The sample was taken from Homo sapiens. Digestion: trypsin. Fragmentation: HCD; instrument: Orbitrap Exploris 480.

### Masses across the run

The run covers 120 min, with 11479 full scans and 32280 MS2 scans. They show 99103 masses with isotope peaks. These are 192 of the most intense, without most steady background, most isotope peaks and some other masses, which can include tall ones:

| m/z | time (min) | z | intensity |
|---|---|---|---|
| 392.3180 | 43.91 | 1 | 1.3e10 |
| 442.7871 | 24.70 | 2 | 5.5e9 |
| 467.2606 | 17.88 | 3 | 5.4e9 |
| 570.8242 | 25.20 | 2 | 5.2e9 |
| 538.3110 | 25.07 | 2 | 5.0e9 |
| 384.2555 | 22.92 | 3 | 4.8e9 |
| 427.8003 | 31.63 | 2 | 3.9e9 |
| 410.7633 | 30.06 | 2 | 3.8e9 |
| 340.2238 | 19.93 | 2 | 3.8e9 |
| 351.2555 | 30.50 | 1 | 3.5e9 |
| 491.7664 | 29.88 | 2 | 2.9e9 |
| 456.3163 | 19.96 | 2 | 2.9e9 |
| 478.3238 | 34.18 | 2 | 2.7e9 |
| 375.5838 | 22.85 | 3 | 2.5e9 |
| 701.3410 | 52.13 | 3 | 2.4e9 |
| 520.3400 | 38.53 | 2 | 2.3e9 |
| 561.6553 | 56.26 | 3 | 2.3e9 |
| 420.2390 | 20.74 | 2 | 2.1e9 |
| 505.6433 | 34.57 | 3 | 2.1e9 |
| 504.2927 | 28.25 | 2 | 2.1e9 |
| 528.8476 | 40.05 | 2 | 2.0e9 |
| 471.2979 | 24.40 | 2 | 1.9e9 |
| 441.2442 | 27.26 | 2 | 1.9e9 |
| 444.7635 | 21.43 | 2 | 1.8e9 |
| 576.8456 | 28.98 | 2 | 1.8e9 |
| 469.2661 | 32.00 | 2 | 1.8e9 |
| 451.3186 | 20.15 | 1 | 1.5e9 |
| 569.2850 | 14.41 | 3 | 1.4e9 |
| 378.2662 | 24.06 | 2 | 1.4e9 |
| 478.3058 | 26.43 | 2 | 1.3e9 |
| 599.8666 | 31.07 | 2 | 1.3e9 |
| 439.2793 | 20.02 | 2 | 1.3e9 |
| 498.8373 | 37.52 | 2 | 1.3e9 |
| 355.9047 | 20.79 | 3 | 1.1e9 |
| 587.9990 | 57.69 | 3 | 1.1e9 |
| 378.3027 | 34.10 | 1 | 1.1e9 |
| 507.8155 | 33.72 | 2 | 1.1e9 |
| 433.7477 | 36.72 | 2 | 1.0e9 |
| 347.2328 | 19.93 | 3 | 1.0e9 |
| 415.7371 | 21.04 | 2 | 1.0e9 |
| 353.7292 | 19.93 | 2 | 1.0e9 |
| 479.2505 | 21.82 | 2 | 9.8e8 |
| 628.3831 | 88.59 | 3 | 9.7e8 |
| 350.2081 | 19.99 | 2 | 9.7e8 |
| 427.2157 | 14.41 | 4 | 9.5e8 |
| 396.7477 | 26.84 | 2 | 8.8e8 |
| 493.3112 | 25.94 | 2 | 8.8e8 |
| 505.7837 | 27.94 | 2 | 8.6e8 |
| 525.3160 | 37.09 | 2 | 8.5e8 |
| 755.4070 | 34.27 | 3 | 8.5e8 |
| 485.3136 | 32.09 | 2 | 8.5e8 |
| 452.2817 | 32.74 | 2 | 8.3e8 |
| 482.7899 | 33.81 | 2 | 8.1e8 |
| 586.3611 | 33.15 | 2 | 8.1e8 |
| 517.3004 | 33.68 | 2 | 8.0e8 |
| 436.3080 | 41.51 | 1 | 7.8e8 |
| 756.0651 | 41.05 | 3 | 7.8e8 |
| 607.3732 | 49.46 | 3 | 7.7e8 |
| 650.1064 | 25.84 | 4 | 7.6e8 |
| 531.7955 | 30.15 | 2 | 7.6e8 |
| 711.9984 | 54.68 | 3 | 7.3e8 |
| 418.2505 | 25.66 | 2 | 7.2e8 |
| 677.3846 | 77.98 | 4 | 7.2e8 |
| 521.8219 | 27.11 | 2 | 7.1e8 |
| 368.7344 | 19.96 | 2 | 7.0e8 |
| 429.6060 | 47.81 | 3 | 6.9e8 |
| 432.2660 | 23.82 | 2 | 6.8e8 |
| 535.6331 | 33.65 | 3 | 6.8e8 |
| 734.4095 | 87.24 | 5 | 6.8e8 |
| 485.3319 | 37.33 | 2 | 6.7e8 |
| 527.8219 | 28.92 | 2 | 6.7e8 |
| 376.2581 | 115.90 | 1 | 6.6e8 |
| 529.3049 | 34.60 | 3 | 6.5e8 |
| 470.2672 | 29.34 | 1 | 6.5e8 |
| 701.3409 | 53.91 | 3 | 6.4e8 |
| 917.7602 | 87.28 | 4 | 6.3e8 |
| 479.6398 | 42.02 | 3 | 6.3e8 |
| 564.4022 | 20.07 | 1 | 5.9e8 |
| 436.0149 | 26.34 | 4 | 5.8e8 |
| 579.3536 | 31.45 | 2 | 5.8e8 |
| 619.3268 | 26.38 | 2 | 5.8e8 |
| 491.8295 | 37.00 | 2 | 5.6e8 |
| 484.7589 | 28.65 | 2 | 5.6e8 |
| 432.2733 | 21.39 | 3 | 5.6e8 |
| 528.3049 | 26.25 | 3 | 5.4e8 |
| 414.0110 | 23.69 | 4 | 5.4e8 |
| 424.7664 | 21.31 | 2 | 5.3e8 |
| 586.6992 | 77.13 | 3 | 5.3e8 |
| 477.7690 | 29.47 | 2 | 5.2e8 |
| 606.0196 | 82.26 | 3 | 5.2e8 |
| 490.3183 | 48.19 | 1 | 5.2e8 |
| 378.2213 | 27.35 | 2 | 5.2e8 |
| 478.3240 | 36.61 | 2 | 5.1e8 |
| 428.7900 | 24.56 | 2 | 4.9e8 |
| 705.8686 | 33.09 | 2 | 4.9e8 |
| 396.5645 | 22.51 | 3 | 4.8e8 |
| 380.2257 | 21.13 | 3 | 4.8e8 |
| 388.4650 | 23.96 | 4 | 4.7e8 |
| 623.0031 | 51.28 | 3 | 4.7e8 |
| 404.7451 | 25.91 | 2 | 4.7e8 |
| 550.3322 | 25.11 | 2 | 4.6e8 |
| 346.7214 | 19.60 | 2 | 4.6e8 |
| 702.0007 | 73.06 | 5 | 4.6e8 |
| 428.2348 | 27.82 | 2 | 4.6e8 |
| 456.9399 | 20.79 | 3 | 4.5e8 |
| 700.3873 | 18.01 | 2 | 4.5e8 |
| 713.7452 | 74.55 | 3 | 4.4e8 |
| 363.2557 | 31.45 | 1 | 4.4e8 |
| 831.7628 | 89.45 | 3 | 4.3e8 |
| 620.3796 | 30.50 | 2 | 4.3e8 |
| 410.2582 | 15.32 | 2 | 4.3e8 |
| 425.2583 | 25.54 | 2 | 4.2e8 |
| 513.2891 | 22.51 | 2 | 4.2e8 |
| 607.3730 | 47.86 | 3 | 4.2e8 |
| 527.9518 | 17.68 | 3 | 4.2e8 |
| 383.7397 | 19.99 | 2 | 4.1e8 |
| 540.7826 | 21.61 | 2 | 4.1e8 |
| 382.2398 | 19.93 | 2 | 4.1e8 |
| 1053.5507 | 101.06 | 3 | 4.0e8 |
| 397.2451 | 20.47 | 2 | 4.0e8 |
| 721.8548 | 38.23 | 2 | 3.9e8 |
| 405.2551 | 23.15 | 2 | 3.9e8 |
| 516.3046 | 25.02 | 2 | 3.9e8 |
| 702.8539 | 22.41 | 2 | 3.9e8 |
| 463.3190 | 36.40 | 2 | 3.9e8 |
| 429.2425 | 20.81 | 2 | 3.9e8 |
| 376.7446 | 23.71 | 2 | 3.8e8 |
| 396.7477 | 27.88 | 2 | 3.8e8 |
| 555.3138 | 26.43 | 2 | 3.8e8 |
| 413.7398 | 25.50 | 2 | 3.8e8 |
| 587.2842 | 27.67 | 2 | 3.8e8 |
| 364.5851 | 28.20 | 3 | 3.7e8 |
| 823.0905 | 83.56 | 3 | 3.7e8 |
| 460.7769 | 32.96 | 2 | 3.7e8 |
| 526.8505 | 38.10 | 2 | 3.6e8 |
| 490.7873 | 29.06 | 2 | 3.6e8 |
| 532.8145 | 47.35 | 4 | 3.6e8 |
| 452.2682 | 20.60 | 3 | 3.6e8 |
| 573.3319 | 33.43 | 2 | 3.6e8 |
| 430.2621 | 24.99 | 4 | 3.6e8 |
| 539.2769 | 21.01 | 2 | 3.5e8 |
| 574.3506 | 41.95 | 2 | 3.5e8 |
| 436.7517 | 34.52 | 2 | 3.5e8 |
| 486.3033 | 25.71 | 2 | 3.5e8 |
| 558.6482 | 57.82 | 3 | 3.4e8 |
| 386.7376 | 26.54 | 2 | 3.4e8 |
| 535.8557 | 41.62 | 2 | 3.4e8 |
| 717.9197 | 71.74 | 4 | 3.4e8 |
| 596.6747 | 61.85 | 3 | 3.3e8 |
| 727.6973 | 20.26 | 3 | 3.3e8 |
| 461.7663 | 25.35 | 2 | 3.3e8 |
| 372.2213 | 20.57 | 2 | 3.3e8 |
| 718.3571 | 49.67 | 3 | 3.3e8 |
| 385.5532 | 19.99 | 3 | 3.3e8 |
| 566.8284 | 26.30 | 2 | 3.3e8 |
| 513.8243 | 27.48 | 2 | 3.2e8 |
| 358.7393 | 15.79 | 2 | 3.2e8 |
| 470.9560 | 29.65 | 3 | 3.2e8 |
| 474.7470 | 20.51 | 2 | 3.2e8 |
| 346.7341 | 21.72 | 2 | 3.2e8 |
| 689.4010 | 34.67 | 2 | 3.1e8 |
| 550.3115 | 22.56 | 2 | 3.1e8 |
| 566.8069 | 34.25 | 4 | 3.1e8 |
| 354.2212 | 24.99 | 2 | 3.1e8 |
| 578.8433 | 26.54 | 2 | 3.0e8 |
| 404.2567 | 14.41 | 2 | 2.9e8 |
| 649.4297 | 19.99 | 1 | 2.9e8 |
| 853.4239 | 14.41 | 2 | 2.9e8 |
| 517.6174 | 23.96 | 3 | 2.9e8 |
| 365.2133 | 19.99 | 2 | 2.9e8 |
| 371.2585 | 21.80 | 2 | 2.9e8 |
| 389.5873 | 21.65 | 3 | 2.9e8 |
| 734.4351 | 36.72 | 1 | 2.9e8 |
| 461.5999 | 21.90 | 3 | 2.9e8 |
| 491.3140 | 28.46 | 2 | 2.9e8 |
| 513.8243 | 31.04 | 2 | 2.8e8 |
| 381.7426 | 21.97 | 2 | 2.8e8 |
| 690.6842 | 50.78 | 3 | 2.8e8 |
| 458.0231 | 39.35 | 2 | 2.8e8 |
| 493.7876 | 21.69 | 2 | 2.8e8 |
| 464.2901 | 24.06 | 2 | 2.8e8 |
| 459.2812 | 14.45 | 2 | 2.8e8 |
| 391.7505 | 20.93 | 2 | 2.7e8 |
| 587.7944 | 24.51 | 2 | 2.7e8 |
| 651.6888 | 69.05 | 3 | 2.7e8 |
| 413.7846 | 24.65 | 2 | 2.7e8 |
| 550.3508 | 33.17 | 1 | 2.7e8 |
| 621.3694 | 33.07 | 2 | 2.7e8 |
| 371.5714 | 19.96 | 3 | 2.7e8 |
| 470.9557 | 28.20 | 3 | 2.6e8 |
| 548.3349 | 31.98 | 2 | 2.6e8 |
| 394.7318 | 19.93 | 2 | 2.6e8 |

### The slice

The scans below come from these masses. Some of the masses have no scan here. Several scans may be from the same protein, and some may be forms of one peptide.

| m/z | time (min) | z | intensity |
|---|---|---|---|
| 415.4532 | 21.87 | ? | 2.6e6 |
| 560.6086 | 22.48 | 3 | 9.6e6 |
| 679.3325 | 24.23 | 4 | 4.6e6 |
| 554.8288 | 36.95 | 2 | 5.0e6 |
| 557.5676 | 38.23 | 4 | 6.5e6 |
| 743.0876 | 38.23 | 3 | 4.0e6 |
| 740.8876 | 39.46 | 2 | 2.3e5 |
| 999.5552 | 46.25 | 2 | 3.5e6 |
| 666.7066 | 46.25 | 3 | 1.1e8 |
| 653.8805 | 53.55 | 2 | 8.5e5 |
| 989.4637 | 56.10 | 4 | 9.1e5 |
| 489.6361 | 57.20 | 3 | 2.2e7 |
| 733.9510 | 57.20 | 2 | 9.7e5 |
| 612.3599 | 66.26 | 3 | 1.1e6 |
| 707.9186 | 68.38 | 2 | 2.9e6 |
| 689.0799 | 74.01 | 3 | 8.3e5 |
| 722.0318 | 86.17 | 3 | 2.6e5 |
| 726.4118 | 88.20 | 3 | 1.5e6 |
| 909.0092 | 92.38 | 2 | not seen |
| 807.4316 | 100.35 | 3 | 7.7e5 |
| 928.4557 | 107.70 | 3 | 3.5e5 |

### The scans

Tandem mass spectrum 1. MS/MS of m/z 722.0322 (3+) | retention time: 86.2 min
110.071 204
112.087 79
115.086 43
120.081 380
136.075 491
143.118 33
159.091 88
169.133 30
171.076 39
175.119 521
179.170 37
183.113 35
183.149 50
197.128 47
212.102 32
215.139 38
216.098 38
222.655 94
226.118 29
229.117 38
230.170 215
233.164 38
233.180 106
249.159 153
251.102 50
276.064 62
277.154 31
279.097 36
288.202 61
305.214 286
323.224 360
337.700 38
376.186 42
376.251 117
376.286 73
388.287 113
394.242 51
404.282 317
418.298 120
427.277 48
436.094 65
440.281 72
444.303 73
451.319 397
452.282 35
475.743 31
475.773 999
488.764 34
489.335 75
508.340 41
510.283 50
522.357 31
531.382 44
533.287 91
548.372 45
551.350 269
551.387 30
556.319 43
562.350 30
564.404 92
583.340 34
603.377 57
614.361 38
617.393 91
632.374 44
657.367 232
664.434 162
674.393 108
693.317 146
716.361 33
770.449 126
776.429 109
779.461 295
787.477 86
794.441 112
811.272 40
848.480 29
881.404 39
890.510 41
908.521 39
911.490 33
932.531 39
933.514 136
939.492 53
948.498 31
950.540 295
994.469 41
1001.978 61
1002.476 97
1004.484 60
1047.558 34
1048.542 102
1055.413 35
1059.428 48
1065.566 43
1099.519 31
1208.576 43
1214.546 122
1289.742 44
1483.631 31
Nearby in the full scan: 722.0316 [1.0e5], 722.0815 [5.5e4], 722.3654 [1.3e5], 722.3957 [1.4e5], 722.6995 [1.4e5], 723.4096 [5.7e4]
Explained peaks:
- 112.087: imm R-NH3
- 120.081: imm F
- 136.075: imm Y
- 175.119: y1
- 197.128: internal IT-H2O
- 215.139: internal IT
- 222.655: y3++
- 229.117: internal LD
- 249.159: internal YI-CO
- 251.102: internal N[+0.9840]Y-CO
- 276.064: internal DC[+57.0215]
- 277.154: internal YI
- 279.097: internal N[+0.9840]Y
- 305.214: intact tag
- 337.700: y5++
- 376.186: internal FLD
- 376.286: a1
- 394.242: y6++
- 404.282: b1
- 427.277: y3-NH3
- 436.094: internal DC[+57.0215]C[+57.0215]
- 444.303: y3
- 475.773: y7++
- 533.287: y8++
- 551.350: b2
- 556.319: y4-NH3
- 657.367: y5-NH3
- 664.434: b3
- 674.393: y5
- 693.317: y10++
- 716.361: prec-NH3+++
- 770.449: y6-NH3
- 779.461: b4
- 787.477: y6
- 911.490: a5
- 932.531: y7-H2O
- 933.514: y7-NH3
- 939.492: b5
- 950.540: y7
- 1047.558: y8-H2O
- 1048.542: y8-NH3
- 1065.566: y8
- 1099.519: b6
- 1208.576: y9-NH3
- 1214.546: b7
- 1483.631: y11-NH3
Candidate peptides:
  [+304.2071]-VFLDC[+57.0215]C[+57.0215]N[+0.9840]YITELRR (confidence 0.99)

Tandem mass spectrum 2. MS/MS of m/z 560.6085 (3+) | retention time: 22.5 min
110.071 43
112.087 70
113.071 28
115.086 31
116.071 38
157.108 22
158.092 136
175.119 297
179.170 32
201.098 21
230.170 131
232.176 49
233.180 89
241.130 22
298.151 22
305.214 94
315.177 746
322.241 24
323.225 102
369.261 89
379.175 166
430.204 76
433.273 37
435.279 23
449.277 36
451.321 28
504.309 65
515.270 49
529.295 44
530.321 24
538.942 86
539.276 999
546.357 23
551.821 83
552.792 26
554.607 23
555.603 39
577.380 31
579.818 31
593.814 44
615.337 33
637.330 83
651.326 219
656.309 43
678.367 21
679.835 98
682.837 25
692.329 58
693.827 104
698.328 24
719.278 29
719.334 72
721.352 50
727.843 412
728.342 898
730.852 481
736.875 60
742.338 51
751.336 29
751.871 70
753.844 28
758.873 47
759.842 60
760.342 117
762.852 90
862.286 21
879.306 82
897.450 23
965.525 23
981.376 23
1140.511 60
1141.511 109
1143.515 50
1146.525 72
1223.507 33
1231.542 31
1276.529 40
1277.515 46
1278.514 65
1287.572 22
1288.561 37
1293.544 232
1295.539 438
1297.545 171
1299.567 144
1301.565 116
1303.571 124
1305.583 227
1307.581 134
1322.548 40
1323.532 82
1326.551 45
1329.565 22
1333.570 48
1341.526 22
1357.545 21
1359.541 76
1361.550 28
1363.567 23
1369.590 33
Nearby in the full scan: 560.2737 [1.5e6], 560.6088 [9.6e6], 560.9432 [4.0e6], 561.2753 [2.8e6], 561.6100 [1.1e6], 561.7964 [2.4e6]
Explained peaks:
- 112.087: imm R-NH3
- 157.108: y1-H2O
- 158.092: y1-NH3
- 175.119: y1
- 305.214: intact tag
- 315.177: y3-CH4SO
- 369.261: b1++
- 379.175: y3
- 430.204: y4-CH4SO
- 449.277: b2++
- 529.295: b3++
- 539.276: prec-CH4SO+++
- 554.607: prec-H2O+++
- 593.814: b4++
- 651.326: b5++
- 679.835: b6++
- 719.278: y6-CH4SO
- 879.306: y7-CH4SO
Candidate peptides:
  [+304.2071]-K[+304.2071]C[+57.0215]C[+57.0215]EDGM[+15.9949]R (confidence 0.90)

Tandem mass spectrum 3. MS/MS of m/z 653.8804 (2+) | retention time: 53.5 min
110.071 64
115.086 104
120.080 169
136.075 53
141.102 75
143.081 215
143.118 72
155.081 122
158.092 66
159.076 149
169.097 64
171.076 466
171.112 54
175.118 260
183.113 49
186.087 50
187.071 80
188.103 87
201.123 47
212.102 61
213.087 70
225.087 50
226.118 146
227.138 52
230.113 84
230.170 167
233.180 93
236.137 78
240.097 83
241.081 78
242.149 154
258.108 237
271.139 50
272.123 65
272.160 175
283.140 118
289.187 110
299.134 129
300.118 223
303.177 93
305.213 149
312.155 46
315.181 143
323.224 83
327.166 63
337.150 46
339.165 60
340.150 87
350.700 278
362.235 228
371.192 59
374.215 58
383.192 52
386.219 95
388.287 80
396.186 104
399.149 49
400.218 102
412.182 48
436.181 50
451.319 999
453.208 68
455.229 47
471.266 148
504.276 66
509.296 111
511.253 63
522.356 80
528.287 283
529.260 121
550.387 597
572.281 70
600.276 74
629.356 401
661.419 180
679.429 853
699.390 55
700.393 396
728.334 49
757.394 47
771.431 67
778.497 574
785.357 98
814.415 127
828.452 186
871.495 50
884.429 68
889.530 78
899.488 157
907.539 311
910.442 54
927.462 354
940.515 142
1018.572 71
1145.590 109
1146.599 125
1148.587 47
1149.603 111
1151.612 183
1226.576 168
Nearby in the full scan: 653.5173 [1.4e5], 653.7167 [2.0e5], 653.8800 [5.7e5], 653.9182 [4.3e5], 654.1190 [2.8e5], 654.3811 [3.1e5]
Explained peaks:
- 159.076: b2
- 272.160: b3
- 305.213: intact tag
- 371.192: internal LQE
- 383.192: b4-NH3
- 400.218: b4
- 451.319: y1
- 509.296: y6-H2O++
- 511.253: b5-H2O
- 529.260: b5
- 550.387: y2
- 661.419: y3-H2O
- 679.429: y3
- 778.497: y4
- 889.530: y5-H2O
- 907.539: y5
- 1018.572: y6-NH3
Candidate peptides:
  TGLQEVEVK[+304.2071] (confidence 0.99)

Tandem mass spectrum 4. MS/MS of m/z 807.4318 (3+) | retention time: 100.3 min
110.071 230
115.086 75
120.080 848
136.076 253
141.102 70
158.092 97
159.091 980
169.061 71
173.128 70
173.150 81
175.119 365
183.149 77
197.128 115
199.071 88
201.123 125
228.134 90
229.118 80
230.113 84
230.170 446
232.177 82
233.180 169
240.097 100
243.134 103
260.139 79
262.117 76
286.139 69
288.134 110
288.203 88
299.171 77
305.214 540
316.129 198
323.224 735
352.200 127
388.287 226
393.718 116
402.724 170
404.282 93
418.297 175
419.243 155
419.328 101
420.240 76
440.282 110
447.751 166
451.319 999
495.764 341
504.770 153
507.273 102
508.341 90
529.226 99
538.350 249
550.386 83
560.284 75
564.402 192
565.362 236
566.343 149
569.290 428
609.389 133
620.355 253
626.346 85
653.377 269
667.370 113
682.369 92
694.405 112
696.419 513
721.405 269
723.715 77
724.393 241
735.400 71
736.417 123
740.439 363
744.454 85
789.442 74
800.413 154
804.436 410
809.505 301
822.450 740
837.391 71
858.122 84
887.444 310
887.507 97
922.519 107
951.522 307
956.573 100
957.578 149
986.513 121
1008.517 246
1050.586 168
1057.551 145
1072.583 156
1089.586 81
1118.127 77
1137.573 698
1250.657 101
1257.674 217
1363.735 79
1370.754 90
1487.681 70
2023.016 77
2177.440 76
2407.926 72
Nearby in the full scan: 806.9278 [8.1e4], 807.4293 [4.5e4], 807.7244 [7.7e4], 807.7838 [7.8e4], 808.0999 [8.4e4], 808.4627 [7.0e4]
Explained peaks:
- 159.091: imm W
- 305.214: intact tag
- 420.240: b1
- 451.319: y1
- 507.273: b2
- 566.343: y2
- 620.355: b3
- 653.377: y3
- 721.405: b4
- 736.417: y4-CH4SO
- 800.413: y4
- 804.436: b5-H2O
- 822.450: b5
- 887.444: y5
- 922.519: y6-CH4SO
- 986.513: y6
- 1057.551: y7
- 1137.573: b7
- 1250.657: b8
- 1363.735: b9
Candidate peptides:
  [+304.2071]-DSITTWEILAVSM[+15.9949]SDK[+304.2071] (confidence 0.99)

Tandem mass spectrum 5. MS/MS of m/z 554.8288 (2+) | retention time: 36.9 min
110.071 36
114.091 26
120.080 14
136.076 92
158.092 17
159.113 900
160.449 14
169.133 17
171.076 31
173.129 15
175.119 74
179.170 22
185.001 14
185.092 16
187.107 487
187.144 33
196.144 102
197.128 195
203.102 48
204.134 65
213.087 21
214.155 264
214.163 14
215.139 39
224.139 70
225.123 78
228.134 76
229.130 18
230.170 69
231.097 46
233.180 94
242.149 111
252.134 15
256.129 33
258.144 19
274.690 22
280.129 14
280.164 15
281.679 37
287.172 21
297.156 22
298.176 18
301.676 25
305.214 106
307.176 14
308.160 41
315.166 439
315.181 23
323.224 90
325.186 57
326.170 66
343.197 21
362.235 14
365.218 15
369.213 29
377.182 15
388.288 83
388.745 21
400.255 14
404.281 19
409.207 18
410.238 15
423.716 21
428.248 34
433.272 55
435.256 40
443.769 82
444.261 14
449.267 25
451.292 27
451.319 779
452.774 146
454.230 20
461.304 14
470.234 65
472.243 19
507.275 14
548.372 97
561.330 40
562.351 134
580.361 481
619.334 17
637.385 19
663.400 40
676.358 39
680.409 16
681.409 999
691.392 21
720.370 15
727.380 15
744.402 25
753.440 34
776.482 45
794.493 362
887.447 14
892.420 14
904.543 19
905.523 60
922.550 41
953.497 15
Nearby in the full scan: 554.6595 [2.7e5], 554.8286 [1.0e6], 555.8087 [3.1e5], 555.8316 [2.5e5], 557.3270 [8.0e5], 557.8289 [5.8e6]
Explained peaks:
- 159.113: a2
- 187.107: b2
- 187.144: internal LT-CO
- 197.128: internal LT-H2O
- 203.102: internal TE-CO
- 213.087: internal TE-H2O
- 214.155: internal QL-CO
- 215.139: internal LT
- 228.134: internal VQ
- 231.097: internal TE
- 242.149: internal QL
- 287.172: a3
- 297.156: b3-H2O
- 305.214: intact tag
- 315.166: b3
- 325.186: internal QLT-H2O
- 343.197: internal QLT
- 388.745: y4-H2O++
- 400.255: a4
- 410.238: b4-H2O
- 428.248: b4
- 451.319: y1
- 452.774: y5-H2O++
- 472.243: internal QLTE
- 562.351: y2-H2O
- 580.361: y2
- 663.400: y3-H2O
- 681.409: y3
- 776.482: y4-H2O
- 794.493: y4
- 904.543: y5-H2O
- 905.523: y5-NH3
- 922.550: y5
Candidate peptides:
  SVQLTEK[+304.2071] (confidence 0.98)

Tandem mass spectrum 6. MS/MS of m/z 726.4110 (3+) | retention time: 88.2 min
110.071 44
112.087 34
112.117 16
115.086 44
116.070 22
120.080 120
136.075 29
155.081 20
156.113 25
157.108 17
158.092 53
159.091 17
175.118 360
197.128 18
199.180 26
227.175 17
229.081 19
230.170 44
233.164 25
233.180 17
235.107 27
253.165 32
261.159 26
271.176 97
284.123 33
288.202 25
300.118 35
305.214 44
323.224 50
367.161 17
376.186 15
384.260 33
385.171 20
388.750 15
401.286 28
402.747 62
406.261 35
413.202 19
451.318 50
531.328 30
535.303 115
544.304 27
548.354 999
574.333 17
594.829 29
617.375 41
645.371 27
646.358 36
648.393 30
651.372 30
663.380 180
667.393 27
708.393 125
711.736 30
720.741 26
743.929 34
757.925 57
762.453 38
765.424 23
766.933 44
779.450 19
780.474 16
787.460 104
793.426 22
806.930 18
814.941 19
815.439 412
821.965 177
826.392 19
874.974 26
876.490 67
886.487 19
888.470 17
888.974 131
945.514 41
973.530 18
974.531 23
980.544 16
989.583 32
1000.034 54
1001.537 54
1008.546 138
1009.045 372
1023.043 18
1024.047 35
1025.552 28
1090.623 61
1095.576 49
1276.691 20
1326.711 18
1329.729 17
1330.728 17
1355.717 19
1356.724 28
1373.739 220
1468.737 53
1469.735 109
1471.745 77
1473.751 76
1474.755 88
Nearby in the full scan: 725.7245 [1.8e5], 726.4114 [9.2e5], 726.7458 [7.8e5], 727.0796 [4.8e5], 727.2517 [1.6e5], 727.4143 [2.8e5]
Explained peaks:
- 112.087: imm R-NH3
- 120.080: imm F
- 155.081: internal PG
- 157.108: y1-H2O
- 158.092: y1-NH3
- 175.118: y1
- 199.180: internal LL-CO
- 227.175: internal LL
- 233.164: internal FL-CO
- 261.159: internal FL
- 271.176: y2-NH3
- 284.123: internal PGE
- 288.202: y2
- 305.214: intact tag
- 376.186: internal N[+0.9840]FL
- 384.260: y3-NH3
- 385.171: internal PGET
- 401.286: y3
- 402.747: b4++
- 406.261: b1
- 531.328: y4-NH3
- 535.303: b2
- 544.304: b7++
- 548.354: y4
- 594.829: b8++
- 646.358: y5-NH3
- 648.393: b3
- 651.372: b9++
- 663.380: y5
- 708.393: b10++
- 720.741: prec-NH3+++
- 757.925: b11++
- 762.453: y6
- 765.424: y13++
- 787.460: b4-NH3
- 806.930: b12-NH3++
- 815.439: b12++
- 821.965: y14++
- 876.490: y7
- 886.487: y15++
- 888.974: b13++
- 945.514: b14++
- 989.583: y8
- 1090.623: y9
- 1276.691: y11
- 1355.717: y12-H2O
- 1356.724: y12-NH3
- 1373.739: y12
Candidate peptides:
  [+304.2071]-TELRPGETLNVN[+0.9840]FLLR (confidence 0.99)

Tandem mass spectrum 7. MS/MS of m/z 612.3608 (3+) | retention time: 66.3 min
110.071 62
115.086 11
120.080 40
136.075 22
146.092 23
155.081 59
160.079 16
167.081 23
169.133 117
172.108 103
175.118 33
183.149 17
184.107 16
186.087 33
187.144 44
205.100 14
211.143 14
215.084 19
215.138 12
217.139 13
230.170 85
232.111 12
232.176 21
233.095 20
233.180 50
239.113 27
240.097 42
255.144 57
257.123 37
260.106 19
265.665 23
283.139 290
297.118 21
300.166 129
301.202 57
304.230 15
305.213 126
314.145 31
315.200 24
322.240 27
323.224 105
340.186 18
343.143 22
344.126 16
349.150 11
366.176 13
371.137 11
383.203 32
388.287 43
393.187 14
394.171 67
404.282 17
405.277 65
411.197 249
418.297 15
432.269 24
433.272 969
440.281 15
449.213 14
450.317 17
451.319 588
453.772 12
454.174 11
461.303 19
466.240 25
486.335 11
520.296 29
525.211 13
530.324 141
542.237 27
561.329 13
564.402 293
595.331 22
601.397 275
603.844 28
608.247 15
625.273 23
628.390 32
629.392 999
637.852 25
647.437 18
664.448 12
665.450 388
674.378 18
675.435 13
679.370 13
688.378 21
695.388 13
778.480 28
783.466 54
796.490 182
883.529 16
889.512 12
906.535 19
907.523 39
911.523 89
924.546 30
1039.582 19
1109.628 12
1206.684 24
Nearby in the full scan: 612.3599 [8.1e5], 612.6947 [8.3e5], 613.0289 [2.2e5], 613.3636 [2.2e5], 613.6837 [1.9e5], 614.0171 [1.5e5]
Explained peaks:
- 155.081: internal PG
- 186.087: internal GQ
- 187.144: internal TL-CO
- 205.100: internal MT-CO
- 215.084: internal MT-H2O
- 215.138: internal TL
- 232.111: internal QM-CO
- 233.095: internal MT
- 257.123: internal QQ
- 260.106: internal QM
- 283.139: internal PGQ
- 305.213: intact tag
- 314.145: internal GQQ
- 405.277: a1
- 411.197: internal PGQQ
- 433.272: b1
- 451.319: y1
- 453.772: y5-H2O++
- 530.324: b2
- 542.237: internal PGQQM
- 564.402: y2
- 595.331: y8-NH3++
- 601.397: a3
- 603.844: y8++
- 629.392: b3
- 647.437: y3-H2O
- 665.450: y3
- 778.480: y4-H2O
- 783.466: b5
- 796.490: y4
- 883.529: a6
- 906.535: y5-H2O
- 907.523: y5-NH3
- 911.523: b6
- 924.546: y5
- 1039.582: b7
- 1109.628: y7
- 1206.684: y8
Candidate peptides:
  [+304.2071]-QPVPGQQMTLK[+304.2071] (confidence 0.99)

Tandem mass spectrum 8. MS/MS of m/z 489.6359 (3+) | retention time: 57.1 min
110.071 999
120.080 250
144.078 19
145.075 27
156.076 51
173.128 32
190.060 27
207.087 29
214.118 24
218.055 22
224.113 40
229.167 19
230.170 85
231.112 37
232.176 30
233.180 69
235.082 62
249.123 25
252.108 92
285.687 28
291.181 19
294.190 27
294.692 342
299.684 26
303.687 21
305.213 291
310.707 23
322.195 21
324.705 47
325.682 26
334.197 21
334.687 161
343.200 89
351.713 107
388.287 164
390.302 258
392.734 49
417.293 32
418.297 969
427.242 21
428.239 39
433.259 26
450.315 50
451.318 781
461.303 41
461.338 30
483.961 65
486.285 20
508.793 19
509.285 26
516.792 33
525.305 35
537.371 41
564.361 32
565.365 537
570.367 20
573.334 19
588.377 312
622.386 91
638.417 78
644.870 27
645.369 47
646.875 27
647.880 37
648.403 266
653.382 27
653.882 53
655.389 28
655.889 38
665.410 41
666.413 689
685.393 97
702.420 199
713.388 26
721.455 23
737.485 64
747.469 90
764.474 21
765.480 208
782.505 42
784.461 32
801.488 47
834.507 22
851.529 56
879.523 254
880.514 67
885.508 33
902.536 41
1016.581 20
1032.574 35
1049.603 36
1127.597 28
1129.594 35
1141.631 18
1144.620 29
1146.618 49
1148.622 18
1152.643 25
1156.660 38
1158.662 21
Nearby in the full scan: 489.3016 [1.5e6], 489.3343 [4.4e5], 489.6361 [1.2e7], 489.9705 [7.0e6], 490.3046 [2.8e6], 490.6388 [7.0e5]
Explained peaks:
- 110.071: imm H
- 120.080: imm F
- 214.118: internal VN
- 224.113: internal NH-CO
- 231.112: internal FT-H2O
- 249.123: internal FT
- 252.108: internal NH
- 294.692: y2++
- 305.213: intact tag
- 343.200: y3-NH3++
- 351.713: y3++
- 390.302: a1
- 392.734: y4-NH3++
- 418.297: b1
- 451.318: y1
- 483.961: prec-NH3+++
- 508.793: b6++
- 516.792: y6-NH3++
- 525.305: y6++
- 537.371: a2
- 565.365: b2
- 570.367: y2-H2O
- 588.377: y2
- 638.417: a3
- 648.403: b3-H2O
- 666.413: b3
- 685.393: y3-NH3
- 702.420: y3
- 737.485: a4
- 747.469: b4-H2O
- 765.480: b4
- 784.461: y4-NH3
- 801.488: y4
- 851.529: a5
- 879.523: b5
- 885.508: y5-NH3
- 902.536: y5
- 1016.581: b6
- 1032.574: y6-NH3
- 1049.603: y6
Candidate peptides:
  [+304.2071]-IFTVNHK[+304.2071] (confidence 0.99)

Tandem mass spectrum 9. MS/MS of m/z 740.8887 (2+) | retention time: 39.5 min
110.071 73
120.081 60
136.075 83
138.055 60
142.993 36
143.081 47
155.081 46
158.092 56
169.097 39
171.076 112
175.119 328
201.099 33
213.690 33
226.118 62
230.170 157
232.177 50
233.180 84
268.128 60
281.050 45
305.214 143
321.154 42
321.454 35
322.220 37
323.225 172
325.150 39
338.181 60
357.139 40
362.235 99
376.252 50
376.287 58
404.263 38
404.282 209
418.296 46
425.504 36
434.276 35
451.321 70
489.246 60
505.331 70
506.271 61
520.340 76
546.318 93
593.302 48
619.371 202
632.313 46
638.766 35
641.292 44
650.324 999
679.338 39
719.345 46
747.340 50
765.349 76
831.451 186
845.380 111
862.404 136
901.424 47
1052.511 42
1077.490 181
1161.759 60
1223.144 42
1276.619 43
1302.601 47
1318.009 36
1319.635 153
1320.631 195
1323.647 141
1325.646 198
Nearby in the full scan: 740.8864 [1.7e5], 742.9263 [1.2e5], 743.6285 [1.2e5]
Explained peaks:
- 136.075: imm Y
- 158.092: y1-NH3
- 169.097: internal PA
- 175.119: y1
- 305.214: intact tag
- 321.154: y2-NH3
- 338.181: y2
- 357.139: internal PDGS
- 376.287: a1
- 404.282: b1
- 489.246: y4-NH3
- 505.331: b2
- 506.271: y4
- 593.302: y5
- 619.371: b3
- 632.313: y6-H2O
- 650.324: y6
- 747.340: y7-H2O
- 765.349: y7
- 831.451: b5
- 845.380: y8-NH3
- 862.404: y8
- 1077.490: y10
Candidate peptides:
  [+304.2071]-VTNPDGSPAYR (confidence 0.99)

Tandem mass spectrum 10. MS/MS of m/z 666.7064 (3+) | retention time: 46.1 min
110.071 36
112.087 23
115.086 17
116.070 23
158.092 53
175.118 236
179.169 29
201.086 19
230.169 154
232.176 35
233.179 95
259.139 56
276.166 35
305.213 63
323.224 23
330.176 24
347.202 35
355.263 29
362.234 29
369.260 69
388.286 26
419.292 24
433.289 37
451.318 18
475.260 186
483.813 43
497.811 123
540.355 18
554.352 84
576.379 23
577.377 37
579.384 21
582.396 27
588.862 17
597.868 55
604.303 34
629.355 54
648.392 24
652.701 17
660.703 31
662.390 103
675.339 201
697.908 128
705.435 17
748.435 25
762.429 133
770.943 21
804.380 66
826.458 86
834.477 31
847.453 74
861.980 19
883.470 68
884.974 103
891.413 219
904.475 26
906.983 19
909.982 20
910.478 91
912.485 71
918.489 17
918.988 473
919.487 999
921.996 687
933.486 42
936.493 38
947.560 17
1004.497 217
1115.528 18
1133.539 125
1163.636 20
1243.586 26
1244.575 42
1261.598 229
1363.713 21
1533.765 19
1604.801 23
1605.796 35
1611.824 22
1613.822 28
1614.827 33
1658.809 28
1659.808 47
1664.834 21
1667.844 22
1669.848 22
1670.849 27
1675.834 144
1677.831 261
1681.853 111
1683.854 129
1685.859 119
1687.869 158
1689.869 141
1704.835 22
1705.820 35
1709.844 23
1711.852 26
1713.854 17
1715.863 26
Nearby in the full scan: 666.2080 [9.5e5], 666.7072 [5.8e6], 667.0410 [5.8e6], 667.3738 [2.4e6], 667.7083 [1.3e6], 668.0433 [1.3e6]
Explained peaks:
- 112.087: imm R-NH3
- 158.092: y1-NH3
- 175.118: y1
- 259.139: y2-NH3
- 276.166: y2
- 305.213: intact tag
- 330.176: y3-NH3
- 347.202: y3
- 369.260: b1++
- 433.289: b2++
- 475.260: y4
- 497.811: b3++
- 554.352: b4++
- 588.862: b5-H2O++
- 597.868: b5++
- 604.303: y5
- 660.703: prec-H2O+++
- 662.390: b6++
- 675.339: y6
- 697.908: b7++
- 762.429: b8++
- 804.380: y7
- 826.458: b9++
- 861.980: b10++
- 891.413: y8
- 1004.497: y9
- 1115.528: y10-H2O
- 1133.539: y10
- 1243.586: y11-H2O
- 1244.575: y11-NH3
- 1261.598: y11
Candidate peptides:
  [+304.2071]-K[+304.2071]QELSEAEQATR (confidence 0.99)

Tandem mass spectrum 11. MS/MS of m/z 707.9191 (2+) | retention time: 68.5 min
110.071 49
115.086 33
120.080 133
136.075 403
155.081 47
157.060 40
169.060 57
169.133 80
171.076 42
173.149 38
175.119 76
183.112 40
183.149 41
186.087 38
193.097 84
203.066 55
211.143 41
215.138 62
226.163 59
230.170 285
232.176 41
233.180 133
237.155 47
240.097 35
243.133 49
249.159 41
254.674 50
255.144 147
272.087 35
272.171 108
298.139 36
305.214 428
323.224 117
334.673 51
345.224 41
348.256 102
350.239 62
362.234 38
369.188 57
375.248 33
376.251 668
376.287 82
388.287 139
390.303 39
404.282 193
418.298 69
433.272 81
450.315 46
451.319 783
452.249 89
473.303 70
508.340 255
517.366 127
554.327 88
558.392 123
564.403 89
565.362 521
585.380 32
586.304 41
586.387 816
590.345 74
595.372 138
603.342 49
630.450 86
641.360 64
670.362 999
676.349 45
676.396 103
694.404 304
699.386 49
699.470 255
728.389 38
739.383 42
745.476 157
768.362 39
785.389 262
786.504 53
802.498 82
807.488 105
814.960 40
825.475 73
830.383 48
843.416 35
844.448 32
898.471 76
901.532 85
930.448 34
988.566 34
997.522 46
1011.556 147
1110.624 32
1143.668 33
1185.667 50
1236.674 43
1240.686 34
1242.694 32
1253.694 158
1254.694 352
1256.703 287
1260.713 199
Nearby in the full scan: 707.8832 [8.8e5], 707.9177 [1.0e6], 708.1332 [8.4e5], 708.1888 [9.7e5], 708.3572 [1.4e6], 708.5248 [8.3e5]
Explained peaks:
- 175.119: y1
- 255.144: y2-NH3
- 272.171: y2
- 305.214: intact tag
- 369.188: y3-NH3
- 376.287: a1
- 404.282: b1
- 517.366: b2
- 630.450: b3
- 670.362: y6
- 745.476: b4
- 768.362: y7-NH3
- 785.389: y7
- 802.498: b5
- 898.471: y8
- 1011.556: y9
- 1143.668: b8
Candidate peptides:
  [+304.2071]-VLLDGVQNPR (confidence 0.99)

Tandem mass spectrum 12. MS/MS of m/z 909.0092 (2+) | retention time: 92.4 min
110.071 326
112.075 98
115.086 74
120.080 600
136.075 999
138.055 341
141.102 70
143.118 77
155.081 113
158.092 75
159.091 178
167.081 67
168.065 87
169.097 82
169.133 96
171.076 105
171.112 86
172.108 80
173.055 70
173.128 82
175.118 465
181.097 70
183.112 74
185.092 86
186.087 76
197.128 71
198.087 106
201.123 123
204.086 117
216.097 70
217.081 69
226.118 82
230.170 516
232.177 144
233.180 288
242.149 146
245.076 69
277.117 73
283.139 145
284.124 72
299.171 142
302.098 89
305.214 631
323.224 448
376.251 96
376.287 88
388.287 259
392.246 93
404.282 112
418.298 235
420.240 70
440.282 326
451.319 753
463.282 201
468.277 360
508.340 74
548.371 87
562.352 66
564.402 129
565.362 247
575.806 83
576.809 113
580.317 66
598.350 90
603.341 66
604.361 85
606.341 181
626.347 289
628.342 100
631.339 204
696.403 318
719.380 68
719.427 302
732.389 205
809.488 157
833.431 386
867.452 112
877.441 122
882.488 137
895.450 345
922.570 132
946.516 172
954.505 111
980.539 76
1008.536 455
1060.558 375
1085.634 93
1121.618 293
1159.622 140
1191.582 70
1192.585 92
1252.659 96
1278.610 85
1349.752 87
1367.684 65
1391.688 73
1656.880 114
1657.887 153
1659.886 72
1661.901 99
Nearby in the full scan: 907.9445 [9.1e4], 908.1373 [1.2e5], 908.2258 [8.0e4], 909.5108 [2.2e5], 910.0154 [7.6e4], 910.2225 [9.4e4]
Explained peaks:
- 136.075: imm Y
- 305.214: intact tag
- 440.282: a1
- 451.319: y1
- 468.277: b1
- 565.362: y2
- 603.341: a2
- 631.339: b2
- 696.403: y3
- 732.389: b3
- 809.488: y4
- 867.452: a4
- 877.441: b4-H2O
- 895.450: b4
- 922.570: y5
- 980.539: a5
- 1008.536: b5
- 1085.634: y6
- 1121.618: b6
- 1252.659: b7
- 1349.752: y8
Candidate peptides:
  [+304.2071]-YYTYLIMNK[+304.2071] (confidence 0.99)

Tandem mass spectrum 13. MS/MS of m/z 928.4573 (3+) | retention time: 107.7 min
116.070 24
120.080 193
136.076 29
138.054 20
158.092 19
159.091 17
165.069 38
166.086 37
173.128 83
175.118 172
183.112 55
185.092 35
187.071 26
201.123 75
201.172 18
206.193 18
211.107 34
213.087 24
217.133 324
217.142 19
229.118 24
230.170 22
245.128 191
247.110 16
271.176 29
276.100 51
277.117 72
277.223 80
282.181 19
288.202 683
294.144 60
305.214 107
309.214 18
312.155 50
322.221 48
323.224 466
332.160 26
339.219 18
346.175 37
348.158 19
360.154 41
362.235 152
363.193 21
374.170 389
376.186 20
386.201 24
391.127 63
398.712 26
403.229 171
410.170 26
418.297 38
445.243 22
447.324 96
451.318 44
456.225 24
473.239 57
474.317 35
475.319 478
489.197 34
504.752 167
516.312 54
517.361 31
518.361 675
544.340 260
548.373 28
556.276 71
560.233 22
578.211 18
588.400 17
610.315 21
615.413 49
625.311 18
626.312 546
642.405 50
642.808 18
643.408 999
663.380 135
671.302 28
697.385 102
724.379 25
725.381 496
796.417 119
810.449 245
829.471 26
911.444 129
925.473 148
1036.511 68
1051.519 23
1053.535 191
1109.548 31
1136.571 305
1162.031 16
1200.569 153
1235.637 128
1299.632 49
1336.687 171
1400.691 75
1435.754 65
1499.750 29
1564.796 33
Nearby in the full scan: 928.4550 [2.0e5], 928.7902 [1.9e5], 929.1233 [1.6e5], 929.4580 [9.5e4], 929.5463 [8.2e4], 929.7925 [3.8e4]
Explained peaks:
- 120.080: imm F
- 158.092: y1-NH3
- 173.128: internal VT-CO
- 175.118: y1
- 183.112: internal VT-H2O
- 185.092: internal DP-CO
- 187.071: internal AD
- 201.123: internal VT
- 211.107: internal EV-H2O
- 213.087: internal DP
- 217.133: internal PF-CO
- 229.118: internal EV
- 245.128: internal PF
- 247.110: internal VM[+15.9949]
- 271.176: y2-NH3
- 276.100: internal M[+15.9949]Q
- 277.117: internal FE
- 288.202: y2
- 305.214: intact tag
- 348.158: internal TVM[+15.9949]
- 360.154: internal DPF
- 362.235: b1
- 374.170: internal PFE
- 376.186: internal FEV
- 386.201: y3-NH3
- 391.127: internal M[+15.9949]QD
- 403.229: y3
- 410.170: internal DFF
- 447.324: a2
- 473.239: internal PFEV
- 475.319: b2
- 489.197: internal DPFE
- 516.312: y4
- 626.312: b3
- 663.380: y5
- 697.385: a4
- 725.381: b4
- 796.417: b5
- 810.449: y6
- 911.444: b6
- 925.473: y7
- 1036.511: y8-NH3
- 1053.535: y8
- 1136.571: y9-CH4SO
- 1200.569: y9
- 1235.637: y10-CH4SO
- 1299.632: y10
- 1336.687: y11-CH4SO
- 1400.691: y11
- 1435.754: y12-CH4SO
- 1499.750: y12
- 1564.796: y13-CH4SO
Candidate peptides:
  [+304.2071]-GIC[+47.9847]VADPFEVTVM[+15.9949]QDFFIDLR (confidence 0.90)

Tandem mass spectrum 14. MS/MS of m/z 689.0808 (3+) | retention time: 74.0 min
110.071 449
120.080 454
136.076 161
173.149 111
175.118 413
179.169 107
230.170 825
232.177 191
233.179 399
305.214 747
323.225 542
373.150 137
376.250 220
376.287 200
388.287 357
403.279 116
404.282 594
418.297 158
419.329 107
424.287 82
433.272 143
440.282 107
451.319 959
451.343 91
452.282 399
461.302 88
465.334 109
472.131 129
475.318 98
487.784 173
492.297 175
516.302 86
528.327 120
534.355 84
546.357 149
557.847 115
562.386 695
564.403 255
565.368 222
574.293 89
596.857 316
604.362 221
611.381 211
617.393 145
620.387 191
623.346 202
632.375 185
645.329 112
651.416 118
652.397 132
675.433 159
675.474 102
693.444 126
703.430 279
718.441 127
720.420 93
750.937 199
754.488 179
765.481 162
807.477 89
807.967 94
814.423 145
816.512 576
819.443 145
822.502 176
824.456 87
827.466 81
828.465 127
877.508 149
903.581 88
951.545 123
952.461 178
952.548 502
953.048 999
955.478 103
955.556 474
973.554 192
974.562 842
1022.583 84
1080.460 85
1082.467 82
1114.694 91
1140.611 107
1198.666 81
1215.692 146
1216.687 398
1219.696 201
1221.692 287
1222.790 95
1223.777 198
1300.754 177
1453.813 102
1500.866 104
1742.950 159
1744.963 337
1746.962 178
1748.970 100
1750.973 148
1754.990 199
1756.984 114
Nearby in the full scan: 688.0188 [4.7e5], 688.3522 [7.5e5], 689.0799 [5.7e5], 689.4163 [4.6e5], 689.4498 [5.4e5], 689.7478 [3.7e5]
Explained peaks:
- 120.080: imm F
- 305.214: intact tag
- 424.287: a1
- 451.319: y1
- 452.282: b1
- 557.847: y4++
- 565.368: b2
- 652.397: b3
- 750.937: y8++
- 765.481: b4
- 807.477: y9++
- 807.967: b9++
- 822.502: b5
- 951.545: b6
- 1022.583: b7
- 1114.694: y4
- 1300.754: y6
- 1500.866: y8
Candidate peptides:
  [+304.2071]-FISLGEAC[+57.0215]K[+304.2071]K[+304.2071] (confidence 0.99)

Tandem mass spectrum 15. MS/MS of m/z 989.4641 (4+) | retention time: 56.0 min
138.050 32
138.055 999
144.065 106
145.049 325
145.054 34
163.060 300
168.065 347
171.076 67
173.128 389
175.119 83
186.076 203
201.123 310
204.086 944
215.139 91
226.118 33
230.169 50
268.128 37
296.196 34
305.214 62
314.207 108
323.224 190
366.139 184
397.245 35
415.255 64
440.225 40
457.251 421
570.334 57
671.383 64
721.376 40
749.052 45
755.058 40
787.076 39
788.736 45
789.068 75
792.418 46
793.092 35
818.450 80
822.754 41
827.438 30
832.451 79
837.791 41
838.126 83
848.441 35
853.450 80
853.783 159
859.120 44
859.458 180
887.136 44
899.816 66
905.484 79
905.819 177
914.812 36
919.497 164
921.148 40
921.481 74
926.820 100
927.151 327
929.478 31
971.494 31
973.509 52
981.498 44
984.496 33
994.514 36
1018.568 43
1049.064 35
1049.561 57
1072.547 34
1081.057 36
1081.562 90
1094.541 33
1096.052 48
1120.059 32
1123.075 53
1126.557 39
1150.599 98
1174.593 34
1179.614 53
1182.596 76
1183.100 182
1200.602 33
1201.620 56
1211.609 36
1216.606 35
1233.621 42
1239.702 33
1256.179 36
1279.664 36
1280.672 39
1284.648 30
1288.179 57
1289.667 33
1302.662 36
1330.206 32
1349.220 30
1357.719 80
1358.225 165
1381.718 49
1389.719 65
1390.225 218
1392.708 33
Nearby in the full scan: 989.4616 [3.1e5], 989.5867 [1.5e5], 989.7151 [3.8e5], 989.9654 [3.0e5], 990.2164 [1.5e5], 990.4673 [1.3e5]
Explained peaks:
- 138.055: HexNAc fragment
- 144.065: HexNAc fragment
- 168.065: HexNAc-2H2O
- 175.119: y1
- 186.076: HexNAc-H2O
- 204.086: HexNAc
- 296.196: internal VLT-H2O
- 305.214: intact tag
- 314.207: internal VLT
- 366.139: HexHexNAc
- 440.225: y4-NH3
- 457.251: y4
- 570.334: y5
- 671.383: y6
- 818.450: y7
- 859.120: Y0+++
- 859.458: Y0+++ iso1
- 919.497: y8
- 926.820: Y1+++
- 927.151: Y1+++ iso1
- 994.514: b16-H2O++
- 1018.568: y9
- 1239.702: b9
- 1288.179: Y0++
- 1389.719: Y1++
- 1390.225: Y1++ iso1
Candidate peptides:
  [+304.2071]-TVLTPATNHM[+15.9949]GN[+1378.4757]VTFTIPANR as its M+1 isotope (confidence 0.90)

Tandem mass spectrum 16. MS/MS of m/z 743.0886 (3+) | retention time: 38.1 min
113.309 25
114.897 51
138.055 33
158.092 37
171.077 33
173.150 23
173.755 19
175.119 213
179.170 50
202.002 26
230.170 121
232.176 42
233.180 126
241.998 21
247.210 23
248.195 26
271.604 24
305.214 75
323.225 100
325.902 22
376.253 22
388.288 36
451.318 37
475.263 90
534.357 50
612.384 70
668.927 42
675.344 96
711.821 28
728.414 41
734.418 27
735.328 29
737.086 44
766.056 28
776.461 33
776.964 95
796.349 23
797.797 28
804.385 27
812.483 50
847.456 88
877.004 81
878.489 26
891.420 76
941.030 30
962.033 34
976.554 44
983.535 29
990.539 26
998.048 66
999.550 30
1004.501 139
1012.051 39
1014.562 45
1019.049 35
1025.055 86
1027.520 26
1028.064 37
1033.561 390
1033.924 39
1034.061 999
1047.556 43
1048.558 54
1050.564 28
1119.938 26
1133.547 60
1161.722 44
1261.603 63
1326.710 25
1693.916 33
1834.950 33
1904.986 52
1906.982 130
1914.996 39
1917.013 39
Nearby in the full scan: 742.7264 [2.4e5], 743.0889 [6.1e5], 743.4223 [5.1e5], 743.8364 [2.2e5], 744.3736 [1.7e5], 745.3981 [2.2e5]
Compared with scan 10, this peptide measures about 229.15 Da heavier. Recurring here: scan 10's y1, y4, y6, y7, y8, y9, y10 and y11. Moved by the same mass, divided by the ion's charge: that scan's b3++ to 612.384 (b5++ here), b4++ to 668.927 (b6++ here), b6++ to 776.964 (b8++ here), b7++ to 812.483 (b9++ here), b8++ to 877.004 (b10++ here).
Explained peaks:
- 158.092: y1-NH3
- 175.119: y1
- 305.214: intact tag
- 475.263: y4
- 534.357: b2
- 612.384: b5++
- 668.927: b6++
- 675.344: y6
- 737.086: prec-H2O+++
- 776.964: b8++
- 804.385: y7
- 812.483: b9++
- 847.456: y12++
- 877.004: b10++
- 891.420: y8
- 941.030: b11++
- 976.554: b12++
- 1004.501: y9
- 1133.547: y10
- 1261.603: y11
- 1693.916: y12
Candidate peptides:
  TK[+304.2071]K[+304.2071]QELSEAEQATR (confidence 0.99)

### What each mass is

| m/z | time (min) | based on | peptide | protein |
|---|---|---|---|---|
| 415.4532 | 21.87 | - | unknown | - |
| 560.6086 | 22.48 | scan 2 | [+304.2071]-K[+304.2071]C[+57.0215]C[+57.0215]EDGM[+15.9949]R | C3 |
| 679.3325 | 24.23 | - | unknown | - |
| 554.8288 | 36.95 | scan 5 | SVQLTEK[+304.2071] | C3 |
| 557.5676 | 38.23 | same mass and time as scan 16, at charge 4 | TK[+304.2071]K[+304.2071]QELSEAEQATR | C3 |
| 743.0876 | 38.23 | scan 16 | TK[+304.2071]K[+304.2071]QELSEAEQATR | C3 |
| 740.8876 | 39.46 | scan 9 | [+304.2071]-VTNPDGSPAYR | C3 |
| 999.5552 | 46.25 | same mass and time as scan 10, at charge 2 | [+304.2071]-K[+304.2071]QELSEAEQATR | C3 |
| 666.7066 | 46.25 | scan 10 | [+304.2071]-K[+304.2071]QELSEAEQATR | C3 |
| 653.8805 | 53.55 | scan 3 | TGLQEVEVK[+304.2071] | C3 |
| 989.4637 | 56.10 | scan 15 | [+304.2071]-TVLTPATNHM[+15.9949]GN[+1378.4757]VTFTIPANR as its M+1 isotope | C3 |
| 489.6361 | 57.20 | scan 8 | [+304.2071]-IFTVNHK[+304.2071] | C3 |
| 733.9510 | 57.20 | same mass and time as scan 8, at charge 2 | [+304.2071]-IFTVNHK[+304.2071] | C3 |
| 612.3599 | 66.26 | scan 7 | [+304.2071]-QPVPGQQMTLK[+304.2071] | C3 |
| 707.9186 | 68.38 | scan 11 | [+304.2071]-VLLDGVQNPR | C3 |
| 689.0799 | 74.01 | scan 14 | [+304.2071]-FISLGEAC[+57.0215]K[+304.2071]K[+304.2071] | C3 |
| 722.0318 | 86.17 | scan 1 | [+304.2071]-VFLDC[+57.0215]C[+57.0215]N[+0.9840]YITELRR | C3 |
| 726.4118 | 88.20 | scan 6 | [+304.2071]-TELRPGETLNVN[+0.9840]FLLR | C3 |
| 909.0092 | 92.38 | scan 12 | [+304.2071]-YYTYLIMNK[+304.2071] | C3 |
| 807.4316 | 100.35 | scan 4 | [+304.2071]-DSITTWEILAVSM[+15.9949]SDK[+304.2071] | C3 |
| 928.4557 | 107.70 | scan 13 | [+304.2071]-GIC[+47.9847]VADPFEVTVM[+15.9949]QDFFIDLR | C3 |

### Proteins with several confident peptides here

- Scans 1, 2, 3, 4, 5, 6, 7, 8, 9, 10, 11, 12, 13, 14, 15 and 16: 16 peptides of Complement C3 (C3, P01024). These scans cover residues 74-94, 149-155, 306-315, 376-386, 426-439, 463-478, 489-497, 574-584, 672-678, 692-699, 713-736, 797-812, 814-834 and 905-913 of its 1663 residues.